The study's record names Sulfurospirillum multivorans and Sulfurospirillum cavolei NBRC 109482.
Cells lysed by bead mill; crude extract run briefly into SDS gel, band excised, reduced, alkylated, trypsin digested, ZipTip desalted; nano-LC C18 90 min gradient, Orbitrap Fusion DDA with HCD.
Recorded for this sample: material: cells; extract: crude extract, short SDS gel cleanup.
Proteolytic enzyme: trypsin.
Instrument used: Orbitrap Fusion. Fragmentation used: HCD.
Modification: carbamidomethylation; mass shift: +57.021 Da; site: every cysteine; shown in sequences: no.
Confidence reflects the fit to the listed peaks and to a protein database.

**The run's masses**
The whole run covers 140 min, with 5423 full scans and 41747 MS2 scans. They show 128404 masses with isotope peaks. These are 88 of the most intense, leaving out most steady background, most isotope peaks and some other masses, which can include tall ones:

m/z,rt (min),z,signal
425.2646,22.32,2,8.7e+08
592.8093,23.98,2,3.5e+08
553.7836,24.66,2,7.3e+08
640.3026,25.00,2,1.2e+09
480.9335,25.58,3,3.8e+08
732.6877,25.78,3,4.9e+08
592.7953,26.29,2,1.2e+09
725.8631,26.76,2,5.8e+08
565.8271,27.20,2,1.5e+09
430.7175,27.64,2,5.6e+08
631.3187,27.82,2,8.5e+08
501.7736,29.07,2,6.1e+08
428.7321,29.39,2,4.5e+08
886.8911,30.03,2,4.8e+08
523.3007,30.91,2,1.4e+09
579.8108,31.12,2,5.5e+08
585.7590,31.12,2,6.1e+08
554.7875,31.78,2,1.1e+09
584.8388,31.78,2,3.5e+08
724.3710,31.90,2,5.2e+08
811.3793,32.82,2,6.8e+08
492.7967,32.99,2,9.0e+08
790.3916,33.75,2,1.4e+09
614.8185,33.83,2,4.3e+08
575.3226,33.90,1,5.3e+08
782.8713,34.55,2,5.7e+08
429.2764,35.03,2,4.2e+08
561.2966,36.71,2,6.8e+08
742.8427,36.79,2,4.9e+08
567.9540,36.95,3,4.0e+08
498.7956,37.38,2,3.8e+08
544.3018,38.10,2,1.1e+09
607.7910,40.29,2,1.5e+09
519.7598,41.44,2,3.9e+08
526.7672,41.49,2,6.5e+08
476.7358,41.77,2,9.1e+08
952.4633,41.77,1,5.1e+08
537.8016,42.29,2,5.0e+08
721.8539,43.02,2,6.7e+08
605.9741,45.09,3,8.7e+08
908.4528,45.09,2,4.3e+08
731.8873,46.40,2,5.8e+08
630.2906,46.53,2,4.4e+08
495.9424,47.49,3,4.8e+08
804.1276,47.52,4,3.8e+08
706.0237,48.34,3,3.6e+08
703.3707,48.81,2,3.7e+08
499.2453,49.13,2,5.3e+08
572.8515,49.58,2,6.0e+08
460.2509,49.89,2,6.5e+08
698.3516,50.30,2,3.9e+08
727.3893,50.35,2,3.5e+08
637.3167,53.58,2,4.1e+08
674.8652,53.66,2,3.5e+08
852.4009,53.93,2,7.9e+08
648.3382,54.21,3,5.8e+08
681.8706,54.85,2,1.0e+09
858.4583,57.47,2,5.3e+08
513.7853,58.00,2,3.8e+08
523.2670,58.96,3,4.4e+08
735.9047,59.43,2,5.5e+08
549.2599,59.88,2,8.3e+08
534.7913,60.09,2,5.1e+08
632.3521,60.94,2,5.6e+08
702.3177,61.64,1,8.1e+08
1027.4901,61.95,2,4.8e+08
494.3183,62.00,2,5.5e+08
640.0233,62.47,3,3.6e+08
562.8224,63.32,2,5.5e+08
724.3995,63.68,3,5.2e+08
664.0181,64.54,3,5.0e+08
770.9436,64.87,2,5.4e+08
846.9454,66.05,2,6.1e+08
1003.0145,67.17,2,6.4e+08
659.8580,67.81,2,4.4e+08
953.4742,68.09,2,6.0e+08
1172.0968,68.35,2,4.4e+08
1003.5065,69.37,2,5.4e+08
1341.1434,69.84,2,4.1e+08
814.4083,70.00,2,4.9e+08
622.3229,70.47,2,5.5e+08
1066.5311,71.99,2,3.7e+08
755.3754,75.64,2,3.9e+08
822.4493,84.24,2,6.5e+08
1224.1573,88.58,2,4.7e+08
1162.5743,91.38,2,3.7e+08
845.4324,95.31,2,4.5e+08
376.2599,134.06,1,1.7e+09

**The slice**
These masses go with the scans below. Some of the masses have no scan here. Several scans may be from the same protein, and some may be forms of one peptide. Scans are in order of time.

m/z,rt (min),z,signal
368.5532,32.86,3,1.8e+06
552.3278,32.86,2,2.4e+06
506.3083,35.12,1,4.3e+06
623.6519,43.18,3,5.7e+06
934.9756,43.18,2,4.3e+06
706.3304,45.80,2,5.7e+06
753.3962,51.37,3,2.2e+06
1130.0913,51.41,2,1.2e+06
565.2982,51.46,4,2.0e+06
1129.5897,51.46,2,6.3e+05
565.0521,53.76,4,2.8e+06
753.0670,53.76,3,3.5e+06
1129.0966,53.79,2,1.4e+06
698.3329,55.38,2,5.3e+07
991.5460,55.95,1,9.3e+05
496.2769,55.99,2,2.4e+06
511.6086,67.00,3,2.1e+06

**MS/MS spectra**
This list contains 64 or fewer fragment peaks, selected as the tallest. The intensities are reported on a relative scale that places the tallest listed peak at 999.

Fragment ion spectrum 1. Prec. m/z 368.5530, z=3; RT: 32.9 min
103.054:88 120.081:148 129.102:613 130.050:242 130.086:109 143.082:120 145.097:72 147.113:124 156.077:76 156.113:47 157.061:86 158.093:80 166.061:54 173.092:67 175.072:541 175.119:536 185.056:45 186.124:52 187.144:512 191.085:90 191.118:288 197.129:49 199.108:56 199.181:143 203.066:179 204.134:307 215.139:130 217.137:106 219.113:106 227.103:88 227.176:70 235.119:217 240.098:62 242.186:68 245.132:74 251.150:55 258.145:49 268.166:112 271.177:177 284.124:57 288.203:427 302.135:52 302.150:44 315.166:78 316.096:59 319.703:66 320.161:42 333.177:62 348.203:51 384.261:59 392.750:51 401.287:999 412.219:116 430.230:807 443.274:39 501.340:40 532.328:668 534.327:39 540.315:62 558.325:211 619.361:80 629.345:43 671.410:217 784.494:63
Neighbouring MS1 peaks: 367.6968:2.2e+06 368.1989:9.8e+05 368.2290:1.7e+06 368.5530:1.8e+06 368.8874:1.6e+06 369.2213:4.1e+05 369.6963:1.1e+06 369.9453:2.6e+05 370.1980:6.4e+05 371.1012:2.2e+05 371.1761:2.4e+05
Call: FATLLKPEGK (very strong, 99%)
Fragment annotation: imm F (120.081) | y1-18 (129.102) | y1-17 (130.086) | y1 (147.113) | y2-18 (186.124) | a2 (191.118) | y2 (204.134) | b2 (219.113) | int. PEG (284.124) | b3-18 (302.150) | y3-18 (315.166) | b3 (320.161) | y3 (333.177) | y7^2+ (392.750) | y4-18 (412.219) | y4 (430.230) | y8^2+ (443.274) | y5-18 (540.315) | y5 (558.325) | y6 (671.410) | y7 (784.494)

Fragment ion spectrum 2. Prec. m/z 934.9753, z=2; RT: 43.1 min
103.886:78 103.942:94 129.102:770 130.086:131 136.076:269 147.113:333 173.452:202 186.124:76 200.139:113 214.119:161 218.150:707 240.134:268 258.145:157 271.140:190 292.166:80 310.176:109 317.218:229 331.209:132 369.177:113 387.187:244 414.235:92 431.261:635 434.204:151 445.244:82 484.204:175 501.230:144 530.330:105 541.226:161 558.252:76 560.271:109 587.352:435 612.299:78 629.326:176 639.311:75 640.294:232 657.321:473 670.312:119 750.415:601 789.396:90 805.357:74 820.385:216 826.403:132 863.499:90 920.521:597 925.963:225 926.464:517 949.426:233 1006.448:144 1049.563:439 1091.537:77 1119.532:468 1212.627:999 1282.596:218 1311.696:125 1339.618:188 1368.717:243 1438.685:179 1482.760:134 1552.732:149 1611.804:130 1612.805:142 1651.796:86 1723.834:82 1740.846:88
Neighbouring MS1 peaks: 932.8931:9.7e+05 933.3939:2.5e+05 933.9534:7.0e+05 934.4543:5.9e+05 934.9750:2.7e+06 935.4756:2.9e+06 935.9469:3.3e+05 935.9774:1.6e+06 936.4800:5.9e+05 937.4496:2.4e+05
Call: KEENGVYEGIYGVNVAK (very strong, 99%)
Fragment annotation: y1-18 (129.102) | y1-17 (130.086) | imm Y (136.076) | y1 (147.113) | int. VN-28 (186.124) | y2-18 (200.139) | int. VN (214.119) | y2 (218.150) | b2-18 (240.134) | b2 (258.145) | int. NGV (271.140) | y3 (317.218) | b3-18 (369.177) | b3 (387.187) | y4-17 (414.235) | y4 (431.261) | int. NGVY (434.204) | b4-17 (484.204) | b4 (501.230) | y5 (530.330) | b5-17 (541.226) | b5 (558.252) | b10^2+ (560.271) | y6 (587.352) | a6 (629.326) | b6-18 (639.311) | b6-17 (640.294) | b6 (657.321) | b12^2+ (670.312) | y7 (750.415) | b7 (820.385) | b15^2+ (826.403) | y8 (863.499) | y9 (920.521) | parent-18^2+ (925.963) | parent-17^2+ (926.464) | b8 (949.426) | b9 (1006.448) | y10 (1049.563) | a10 (1091.537) | b10 (1119.532) | y11 (1212.627) | b11 (1282.596) | y12 (1311.696) | b12 (1339.618) | y13 (1368.717) | b13 (1438.685) | y14 (1482.760) | b14 (1552.732) | y15 (1611.804) | y15 M+1 (1612.805) | b15 (1651.796) | y16-17 (1723.834) | y16 (1740.846)

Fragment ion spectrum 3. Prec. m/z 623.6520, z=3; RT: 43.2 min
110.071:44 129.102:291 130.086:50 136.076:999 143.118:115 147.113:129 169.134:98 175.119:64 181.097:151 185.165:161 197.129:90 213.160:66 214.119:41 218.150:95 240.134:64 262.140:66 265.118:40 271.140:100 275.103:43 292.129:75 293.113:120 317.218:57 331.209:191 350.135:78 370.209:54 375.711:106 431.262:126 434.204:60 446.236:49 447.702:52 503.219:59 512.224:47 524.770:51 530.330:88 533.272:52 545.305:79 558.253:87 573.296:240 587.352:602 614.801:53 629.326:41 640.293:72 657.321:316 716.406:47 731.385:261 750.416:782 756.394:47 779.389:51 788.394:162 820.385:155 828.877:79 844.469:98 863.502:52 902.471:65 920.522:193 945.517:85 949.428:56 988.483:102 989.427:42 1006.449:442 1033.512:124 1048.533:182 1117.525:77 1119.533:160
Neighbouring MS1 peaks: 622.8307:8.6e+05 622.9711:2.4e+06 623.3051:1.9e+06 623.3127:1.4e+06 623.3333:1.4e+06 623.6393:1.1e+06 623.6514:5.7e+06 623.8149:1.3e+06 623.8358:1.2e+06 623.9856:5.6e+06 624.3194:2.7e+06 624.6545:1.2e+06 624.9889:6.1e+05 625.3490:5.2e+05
Same neutral mass as scan 2, in a different charge state and at about the same time. Shared peaks include scan 2's y2, y3, y4, y5, y6, y7, y8 and y9.
Call: KEENGVYEGIYGVNVAK (very strong, 99%)
Fragment annotation: y1-18 (129.102) | y1-17 (130.086) | imm Y (136.076) | y1 (147.113) | int. VN (214.119) | y2 (218.150) | b2-18 (240.134) | int. YE-28 (265.118) | int. NGV (271.140) | int. YE-18 (275.103) | int. YE (293.113) | y3 (317.218) | int. YEG (350.135) | int. GVNV (370.209) | y7^2+ (375.711) | y4 (431.262) | int. NGVY (434.204) | y5 (530.330) | b5 (558.253) | y6 (587.352) | a6 (629.326) | b6-17 (640.293) | b6 (657.321) | y7 (750.416) | b7 (820.385) | y8 (863.502) | y9 (920.522) | b8 (949.428) | b9-17 (989.427) | b9 (1006.449) | b10 (1119.533)
Another precursor seems to contribute: YQGGHNAGHTIWVDGVR [z=3] - y1 (175.119) | b2 (292.129) | y3 (331.209) | y4 (446.236) | y5 (545.305) | y6 (731.385) | y7 (844.469) | y8 (945.517)

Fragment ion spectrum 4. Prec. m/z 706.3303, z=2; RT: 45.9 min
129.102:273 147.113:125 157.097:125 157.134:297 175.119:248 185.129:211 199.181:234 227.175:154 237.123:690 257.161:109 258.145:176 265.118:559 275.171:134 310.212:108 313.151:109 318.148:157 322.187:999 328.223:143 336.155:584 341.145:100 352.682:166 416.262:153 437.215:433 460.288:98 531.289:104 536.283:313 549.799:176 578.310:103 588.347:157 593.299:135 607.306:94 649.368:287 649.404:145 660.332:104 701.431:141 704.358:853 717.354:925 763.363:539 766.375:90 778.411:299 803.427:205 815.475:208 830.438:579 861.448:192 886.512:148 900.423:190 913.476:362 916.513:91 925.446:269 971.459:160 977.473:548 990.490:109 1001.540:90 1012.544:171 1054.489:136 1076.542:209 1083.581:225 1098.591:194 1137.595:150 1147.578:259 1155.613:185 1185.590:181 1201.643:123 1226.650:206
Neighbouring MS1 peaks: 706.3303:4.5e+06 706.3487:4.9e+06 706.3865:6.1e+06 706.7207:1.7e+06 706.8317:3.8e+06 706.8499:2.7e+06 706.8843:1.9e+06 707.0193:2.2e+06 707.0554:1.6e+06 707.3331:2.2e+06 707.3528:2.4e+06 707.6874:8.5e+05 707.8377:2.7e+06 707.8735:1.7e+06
Call: VGSNEM(ox)ELVDFR (very strong, 99%)
Fragment annotation: a2 (129.102) | b2 (157.097) | y1 (175.119) | y2 (322.187) | b4-17 (341.145) | y3 (437.215) | y4 (536.283) | y5 (649.368) | y6 (778.411) | y7-64 (861.448) | y7 (925.446) | y8-64 (990.490) | y8 (1054.489)
Another precursor seems to contribute: ILTLAHPFEDQK [z=2] - y1 (147.113) | b2 (227.175) | y2 (275.171) | b3 (328.223) | b6 (649.404) | y6 (763.363) | y7 (900.423) | y8 (971.459) | b10 (1137.595) | y10 (1185.590)

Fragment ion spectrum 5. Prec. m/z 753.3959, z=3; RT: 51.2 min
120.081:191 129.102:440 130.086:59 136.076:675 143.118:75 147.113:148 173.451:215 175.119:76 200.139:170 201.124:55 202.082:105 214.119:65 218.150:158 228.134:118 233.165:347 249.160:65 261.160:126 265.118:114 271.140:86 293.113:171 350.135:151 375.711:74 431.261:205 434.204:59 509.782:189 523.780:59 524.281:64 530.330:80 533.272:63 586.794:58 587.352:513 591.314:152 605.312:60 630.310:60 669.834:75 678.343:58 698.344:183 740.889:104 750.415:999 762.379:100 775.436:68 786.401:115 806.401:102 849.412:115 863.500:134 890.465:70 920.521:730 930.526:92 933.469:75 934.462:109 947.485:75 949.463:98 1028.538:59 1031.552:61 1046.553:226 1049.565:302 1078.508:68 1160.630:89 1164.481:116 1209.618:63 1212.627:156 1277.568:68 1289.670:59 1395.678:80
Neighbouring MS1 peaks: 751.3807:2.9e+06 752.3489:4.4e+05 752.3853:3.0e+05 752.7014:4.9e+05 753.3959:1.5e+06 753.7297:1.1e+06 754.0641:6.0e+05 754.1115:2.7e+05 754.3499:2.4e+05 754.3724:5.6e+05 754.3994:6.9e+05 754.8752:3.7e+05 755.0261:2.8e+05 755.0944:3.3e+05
Relative to scan 2, this peptide measures about 389.23 Da heavier. Recurring here: scan 2's y4, y5, y6, y7, y8, y9, y10 and y11. Moved by the same mass: that scan's b4 to 890.465 (b7 here), b5 to 947.485 (b8 here), b6 to 1046.553 (b9 here), b7 to 1209.618 (b10 here), b9 to 1395.678 (b12 here).
Call: IFKKEEN(deam)GVYEGIYGVNVAK (very strong, 98%)
Fragment annotation: imm F (120.081) | y1-18 (129.102) | y1-17 (130.086) | imm Y (136.076) | y1 (147.113) | y2-18 (200.139) | y2-17 (201.124) | int. VN (214.119) | y2 (218.150) | a2 (233.165) | b2 (261.160) | int. YE-28 (265.118) | int. GVN (271.140) | int. YE (293.113) | int. YEG (350.135) | y7^2+ (375.711) | y4 (431.261) | int. YGVN (434.204) | b9^2+ (523.780) | b9^2+ M+1 (524.281) | y5 (530.330) | y6 (587.352) | b10^2+ (605.312) | b11^2+ (669.834) | b12^2+ (698.344) | y7 (750.415) | b6 (775.436) | y8 (863.500) | b7 (890.465) | y9 (920.521) | b8 (947.485) | b9-18 (1028.538) | y10-18 (1031.552) | b9 (1046.553) | y10 (1049.565) | b10 (1209.618) | y11 (1212.627) | b12 (1395.678)

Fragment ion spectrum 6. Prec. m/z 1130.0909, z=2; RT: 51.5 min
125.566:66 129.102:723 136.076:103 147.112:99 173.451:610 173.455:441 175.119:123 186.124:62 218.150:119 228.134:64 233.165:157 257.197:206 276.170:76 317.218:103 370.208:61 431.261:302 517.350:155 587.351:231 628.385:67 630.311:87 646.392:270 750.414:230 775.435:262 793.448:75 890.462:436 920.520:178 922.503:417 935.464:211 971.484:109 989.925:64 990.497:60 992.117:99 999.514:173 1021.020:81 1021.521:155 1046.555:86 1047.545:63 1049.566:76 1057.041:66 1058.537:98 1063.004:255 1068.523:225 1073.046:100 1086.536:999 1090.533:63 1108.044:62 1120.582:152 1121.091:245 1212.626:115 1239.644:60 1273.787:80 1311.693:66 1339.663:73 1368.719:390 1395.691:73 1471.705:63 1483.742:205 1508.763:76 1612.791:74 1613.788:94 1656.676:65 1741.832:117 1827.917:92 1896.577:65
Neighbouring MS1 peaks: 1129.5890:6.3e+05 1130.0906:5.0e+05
Call: IFKKEEN(deam)GVYEGIYGVNVAK selected as M+1 (strong, 90%)
Fragment annotation: y1-18 (129.102) | imm Y (136.076) | y1 (147.112) | y2 (218.150) | a2 (233.165) | int. KK (257.197) | int. FK (276.170) | y3 (317.218) | int. GVNV (370.208) | y4 (431.261) | b4 (517.350) | y6 (587.351) | b5-18 (628.385) | b5 (646.392) | y7 (750.414) | b6 (775.435) | b7 (890.462) | y9 (920.520) | y17^2+ (935.464) | b17^2+ (971.484) | y18^2+ (999.514) | b18^2+ (1021.020) | b18^2+ M+1 (1021.521) | b9 (1046.555) | y10 (1049.566) | y19^2+ (1073.046) | parent-18^2+ (1120.582) | parent-18^2+ M+1 (1121.091) | y11 (1212.626) | y12 (1311.693) | y13 (1368.719) | b12 (1395.691) | y14 (1483.742) | b13 (1508.763) | y15 (1612.791) | y15 M+1 (1613.788) | y16 (1741.832) | b16 (1827.917)

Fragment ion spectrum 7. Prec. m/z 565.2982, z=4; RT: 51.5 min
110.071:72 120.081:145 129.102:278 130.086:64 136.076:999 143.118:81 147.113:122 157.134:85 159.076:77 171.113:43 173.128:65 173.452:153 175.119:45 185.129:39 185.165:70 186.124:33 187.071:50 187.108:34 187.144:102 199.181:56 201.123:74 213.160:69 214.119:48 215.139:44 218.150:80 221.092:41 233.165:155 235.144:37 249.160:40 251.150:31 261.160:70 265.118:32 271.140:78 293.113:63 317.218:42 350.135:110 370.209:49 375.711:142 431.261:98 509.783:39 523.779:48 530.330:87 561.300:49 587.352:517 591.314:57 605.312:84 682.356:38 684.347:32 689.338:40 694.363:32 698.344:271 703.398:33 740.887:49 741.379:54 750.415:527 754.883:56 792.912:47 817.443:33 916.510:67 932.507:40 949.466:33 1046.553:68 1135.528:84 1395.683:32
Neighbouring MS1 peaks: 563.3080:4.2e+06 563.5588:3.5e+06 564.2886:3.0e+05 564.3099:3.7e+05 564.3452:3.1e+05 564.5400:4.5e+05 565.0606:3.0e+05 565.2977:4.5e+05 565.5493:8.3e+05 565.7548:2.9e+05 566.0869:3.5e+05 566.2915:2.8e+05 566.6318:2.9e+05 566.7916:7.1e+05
The same neutral mass as scan 5, in a different charge state and at about the same time. Recurring here: scan 5's b12^2+, y1, y2, y4, y5, y6, y7 and y7^2+.
Call: IFKKEEN(deam)GVYEGIYGVNVAK (strong, 90%)
Fragment annotation: imm F (120.081) | y1-18 (129.102) | y1-17 (130.086) | imm Y (136.076) | int. GI-28 (143.118) | y1 (147.113) | int. EG-28 (159.076) | int. GI (171.113) | b3-18^2+ (186.124) | int. EG (187.071) | y2-17 (201.123) | int. VN (214.119) | y2 (218.150) | int. YG (221.092) | a2 (233.165) | b2 (261.160) | int. YE-28 (265.118) | int. GVN (271.140) | int. YE (293.113) | y3 (317.218) | int. YEG (350.135) | int. GVNV (370.209) | y7^2+ (375.711) | y4 (431.261) | b9^2+ (523.779) | y5 (530.330) | y6 (587.352) | b10^2+ (605.312) | b12-18^2+ (689.338) | b12^2+ (698.344) | y7 (750.415) | b13^2+ (754.883) | b9 (1046.553) | b12 (1395.683)

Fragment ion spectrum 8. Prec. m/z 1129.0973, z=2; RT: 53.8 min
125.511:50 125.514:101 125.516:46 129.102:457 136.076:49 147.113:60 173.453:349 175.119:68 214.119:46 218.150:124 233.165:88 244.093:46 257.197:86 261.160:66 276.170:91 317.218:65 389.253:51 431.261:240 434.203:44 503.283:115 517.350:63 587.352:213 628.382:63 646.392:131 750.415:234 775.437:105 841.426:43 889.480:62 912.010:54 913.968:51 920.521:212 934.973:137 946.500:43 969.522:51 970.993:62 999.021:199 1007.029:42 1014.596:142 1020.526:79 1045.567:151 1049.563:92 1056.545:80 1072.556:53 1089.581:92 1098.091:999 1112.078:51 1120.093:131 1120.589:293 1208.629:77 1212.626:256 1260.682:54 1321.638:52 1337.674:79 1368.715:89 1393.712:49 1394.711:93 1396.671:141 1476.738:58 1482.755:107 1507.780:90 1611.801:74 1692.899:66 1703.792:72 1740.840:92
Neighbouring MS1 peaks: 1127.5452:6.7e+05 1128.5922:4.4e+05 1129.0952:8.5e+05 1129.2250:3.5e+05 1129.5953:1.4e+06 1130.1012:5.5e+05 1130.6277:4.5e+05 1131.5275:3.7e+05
Relative to scan 7, the neutral mass is about 0.98 Da lighter. Shared peaks include scan 7's b2, y1, y2, y3, y4, y6 and y7. Moved by the same mass: scan 7's b9 to 1045.567.
Call: IFKKEENGVYEGIYGVNVAK (very strong, 99%)
Fragment annotation: y1-18 (129.102) | imm Y (136.076) | y1 (147.113) | int. VN (214.119) | y2 (218.150) | a2 (233.165) | int. EN (244.093) | int. KK (257.197) | b2 (261.160) | int. FK (276.170) | y3 (317.218) | b3 (389.253) | y4 (431.261) | int. NGVY (434.203) | b4 (517.350) | y6 (587.352) | b5-18 (628.382) | b5 (646.392) | y7 (750.415) | b6 (775.437) | b7 (889.480) | b16^2+ (913.968) | y9 (920.521) | y17^2+ (934.973) | b8 (946.500) | b17^2+ (970.993) | y18^2+ (999.021) | b18^2+ (1020.526) | b9 (1045.567) | y10 (1049.563) | y19^2+ (1072.556) | parent-18^2+ (1120.093) | parent-17^2+ (1120.589) | b10 (1208.629) | y11 (1212.626) | b11 (1337.674) | y13 (1368.715) | y14 (1482.755) | b13 (1507.780) | y15 (1611.801) | y16 (1740.840)

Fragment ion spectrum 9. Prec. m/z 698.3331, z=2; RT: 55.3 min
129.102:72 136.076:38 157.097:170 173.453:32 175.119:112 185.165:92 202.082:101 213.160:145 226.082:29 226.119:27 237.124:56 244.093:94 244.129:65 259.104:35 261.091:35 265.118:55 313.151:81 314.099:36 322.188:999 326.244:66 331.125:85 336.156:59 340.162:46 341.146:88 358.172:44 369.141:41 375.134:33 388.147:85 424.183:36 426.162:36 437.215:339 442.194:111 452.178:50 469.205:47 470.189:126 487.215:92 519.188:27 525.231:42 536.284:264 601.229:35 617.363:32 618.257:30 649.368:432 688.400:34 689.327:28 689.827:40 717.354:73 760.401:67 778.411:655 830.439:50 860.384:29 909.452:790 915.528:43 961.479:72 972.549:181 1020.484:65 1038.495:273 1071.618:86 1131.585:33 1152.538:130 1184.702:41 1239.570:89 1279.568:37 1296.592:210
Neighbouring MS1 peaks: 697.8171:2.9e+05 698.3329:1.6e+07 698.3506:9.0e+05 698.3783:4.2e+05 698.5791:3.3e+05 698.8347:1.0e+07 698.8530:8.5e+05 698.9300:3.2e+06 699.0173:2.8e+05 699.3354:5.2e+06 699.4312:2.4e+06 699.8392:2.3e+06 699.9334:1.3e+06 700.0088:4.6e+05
Relative to scan 4, the neutral mass is about 15.99 Da lighter. The peaks in common include that scan's b2, y1, y2, y3, y4, y5 and y6. Shifted by that mass: scan 4's y7 to 909.452, y8 to 1038.495.
Call: VGSNEMELVDFR (very strong, 99%)
Fragment annotation: a2 (129.102) | b2 (157.097) | y1 (175.119) | int. SN (202.082) | int. NE-18 (226.082) | b3-18 (226.119) | int. NE (244.093) | b3 (244.129) | int. GSN (259.104) | int. EM (261.091) | y2 (322.188) | int. SNE (331.125) | b4-18 (340.162) | b4-17 (341.146) | b4 (358.172) | int. NEM (375.134) | int. GSNE (388.147) | y3 (437.215) | b5-18 (469.205) | b5-17 (470.189) | b5 (487.215) | y4 (536.284) | b6-17 (601.229) | b6 (618.257) | y5 (649.368) | parent-18^2+ (689.327) | parent-17^2+ (689.827) | y6-18 (760.401) | y6 (778.411) | b8 (860.384) | y7 (909.452) | y8-18 (1020.484) | y8 (1038.495) | y9 (1152.538) | y10 (1239.570) | y11-17 (1279.568) | y11 (1296.592)
Another precursor seems to contribute: IVIVGGGLAGVATAAK [z=2] - b2 (213.160) | b3 (326.244) | y7 (617.363) | y8 (688.400) | y11 (915.528) | y12 (972.549) | y13 (1071.618) | y14 (1184.702)

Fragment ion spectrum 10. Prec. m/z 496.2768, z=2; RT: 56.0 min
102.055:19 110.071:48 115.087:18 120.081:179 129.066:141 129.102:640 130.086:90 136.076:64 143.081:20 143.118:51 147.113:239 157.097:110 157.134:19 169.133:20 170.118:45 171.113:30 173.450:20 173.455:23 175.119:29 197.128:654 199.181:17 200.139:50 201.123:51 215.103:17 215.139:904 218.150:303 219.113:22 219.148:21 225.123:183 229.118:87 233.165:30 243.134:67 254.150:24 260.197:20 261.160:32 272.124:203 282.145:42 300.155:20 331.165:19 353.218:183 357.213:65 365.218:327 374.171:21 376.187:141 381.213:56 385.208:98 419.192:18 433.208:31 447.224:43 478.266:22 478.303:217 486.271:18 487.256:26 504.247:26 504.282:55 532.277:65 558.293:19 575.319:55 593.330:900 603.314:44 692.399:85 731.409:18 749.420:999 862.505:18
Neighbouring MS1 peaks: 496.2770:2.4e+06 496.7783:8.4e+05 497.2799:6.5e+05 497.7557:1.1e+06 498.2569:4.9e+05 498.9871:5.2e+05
Call: EIGVDLFAK (very strong, 99%)
Fragment annotation: a1 (102.055) | imm F (120.081) | y1-18 (129.102) | y1-17 (130.086) | int. IG-28 (143.118) | y1 (147.113) | int. GV (157.097) | int. IG (171.113) | y2-18 (200.139) | y2-17 (201.123) | int. VD (215.103) | a2 (215.139) | y2 (218.150) | int. FA (219.113) | b2-18 (225.123) | int. DL (229.118) | int. LF-28 (233.165) | b2 (243.134) | int. LF (261.160) | int. GVD (272.124) | b3-18 (282.145) | b3 (300.155) | y3 (365.218) | int. DLF (376.187) | b4-18 (381.213) | int. IGVD (385.208) | int. DLFA (447.224) | y4 (478.303) | y5-18 (575.319) | y5 (593.330) | y6 (692.399) | y7-18 (731.409) | y7 (749.420) | y8 (862.505)

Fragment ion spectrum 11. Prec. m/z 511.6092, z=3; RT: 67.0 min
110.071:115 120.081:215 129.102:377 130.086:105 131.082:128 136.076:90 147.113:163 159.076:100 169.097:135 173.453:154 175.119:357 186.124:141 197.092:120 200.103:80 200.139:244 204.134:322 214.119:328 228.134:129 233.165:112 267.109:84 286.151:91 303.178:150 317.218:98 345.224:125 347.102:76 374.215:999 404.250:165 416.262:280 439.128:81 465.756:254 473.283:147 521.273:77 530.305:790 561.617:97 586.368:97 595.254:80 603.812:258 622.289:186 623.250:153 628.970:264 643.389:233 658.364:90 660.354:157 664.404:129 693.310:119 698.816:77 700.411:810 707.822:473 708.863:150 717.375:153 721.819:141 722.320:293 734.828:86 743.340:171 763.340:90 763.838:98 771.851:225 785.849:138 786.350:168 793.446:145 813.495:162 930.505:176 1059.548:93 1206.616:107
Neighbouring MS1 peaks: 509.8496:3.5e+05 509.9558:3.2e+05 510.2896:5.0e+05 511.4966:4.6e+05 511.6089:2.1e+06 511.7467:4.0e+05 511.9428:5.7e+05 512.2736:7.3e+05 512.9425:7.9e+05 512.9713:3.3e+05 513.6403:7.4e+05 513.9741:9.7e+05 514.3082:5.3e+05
Call: VNIFEHEFLSLGK (very strong, 99%)
Fragment annotation: imm H (110.071) | imm F (120.081) | y1-18 (129.102) | y1-17 (130.086) | y1 (147.113) | a2 (186.124) | b2-17 (197.092) | y2 (204.134) | b2 (214.119) | y3 (317.218) | y4 (404.250) | y8^2+ (465.756) | y9-18^2+ (521.273) | y10^2+ (603.812) | y11^2+ (660.354) | y6 (664.404) | y12-17^2+ (708.863) | y12^2+ (717.375) | y7 (793.446) | y8 (930.505) | y9 (1059.548) | y10 (1206.616)
Another precursor seems to contribute: YCDALVIGGGLAGLR [z=3] - y1 (175.119) | y3 (345.224) | y4 (416.262) | b3 (439.128) | y6 (586.368) | b5 (623.250) | y7 (643.389) | y8 (700.411) | b6 (722.320) | y9 (813.495)

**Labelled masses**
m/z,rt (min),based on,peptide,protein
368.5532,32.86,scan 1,FATLLKPEGK,Chemotaxis protein methyltransferase CheR (A0AA86AM57)
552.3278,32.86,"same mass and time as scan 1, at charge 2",FATLLKPEGK,Chemotaxis protein methyltransferase CheR (A0AA86AM57)
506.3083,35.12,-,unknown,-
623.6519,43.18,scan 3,KEENGVYEGIYGVNVAK,cheV
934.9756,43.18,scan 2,KEENGVYEGIYGVNVAK,cheV
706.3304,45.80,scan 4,VGSNEM(ox)ELVDFR,cheV
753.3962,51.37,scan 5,IFKKEEN(deam)GVYEGIYGVNVAK,cheV
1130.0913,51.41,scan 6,IFKKEEN(deam)GVYEGIYGVNVAK selected as M+1,cheV
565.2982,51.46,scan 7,IFKKEEN(deam)GVYEGIYGVNVAK,cheV
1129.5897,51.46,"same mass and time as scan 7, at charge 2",IFKKEEN(deam)GVYEGIYGVNVAK,cheV
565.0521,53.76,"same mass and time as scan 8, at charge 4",IFKKEENGVYEGIYGVNVAK,cheV
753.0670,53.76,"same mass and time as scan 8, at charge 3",IFKKEENGVYEGIYGVNVAK,cheV
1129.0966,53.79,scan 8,IFKKEENGVYEGIYGVNVAK,cheV
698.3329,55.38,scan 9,VGSNEMELVDFR,cheV
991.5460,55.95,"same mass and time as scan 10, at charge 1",EIGVDLFAK,Chemotaxis protein methyltransferase CheR (A0AA86AM57)
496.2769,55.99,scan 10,EIGVDLFAK,Chemotaxis protein methyltransferase CheR (A0AA86AM57)
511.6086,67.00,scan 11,VNIFEHEFLSLGK,Chemotaxis protein methyltransferase CheR (A0AA86AM57)

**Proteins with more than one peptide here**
- Scans 1, 10 and 11: 3 peptides of Chemotaxis protein methyltransferase CheR (SMUL_1051, A0AA86AM57). These scans cover residues 39-47, 204-216 and 241-250 of its 280 residues.
- Scans 2, 3, 4, 5, 6, 7, 8 and 9: 3 peptides of Chemotaxis protein CheV (cheV, A0AA86E1B3). These scans cover residues 9-40 of its 316 residues.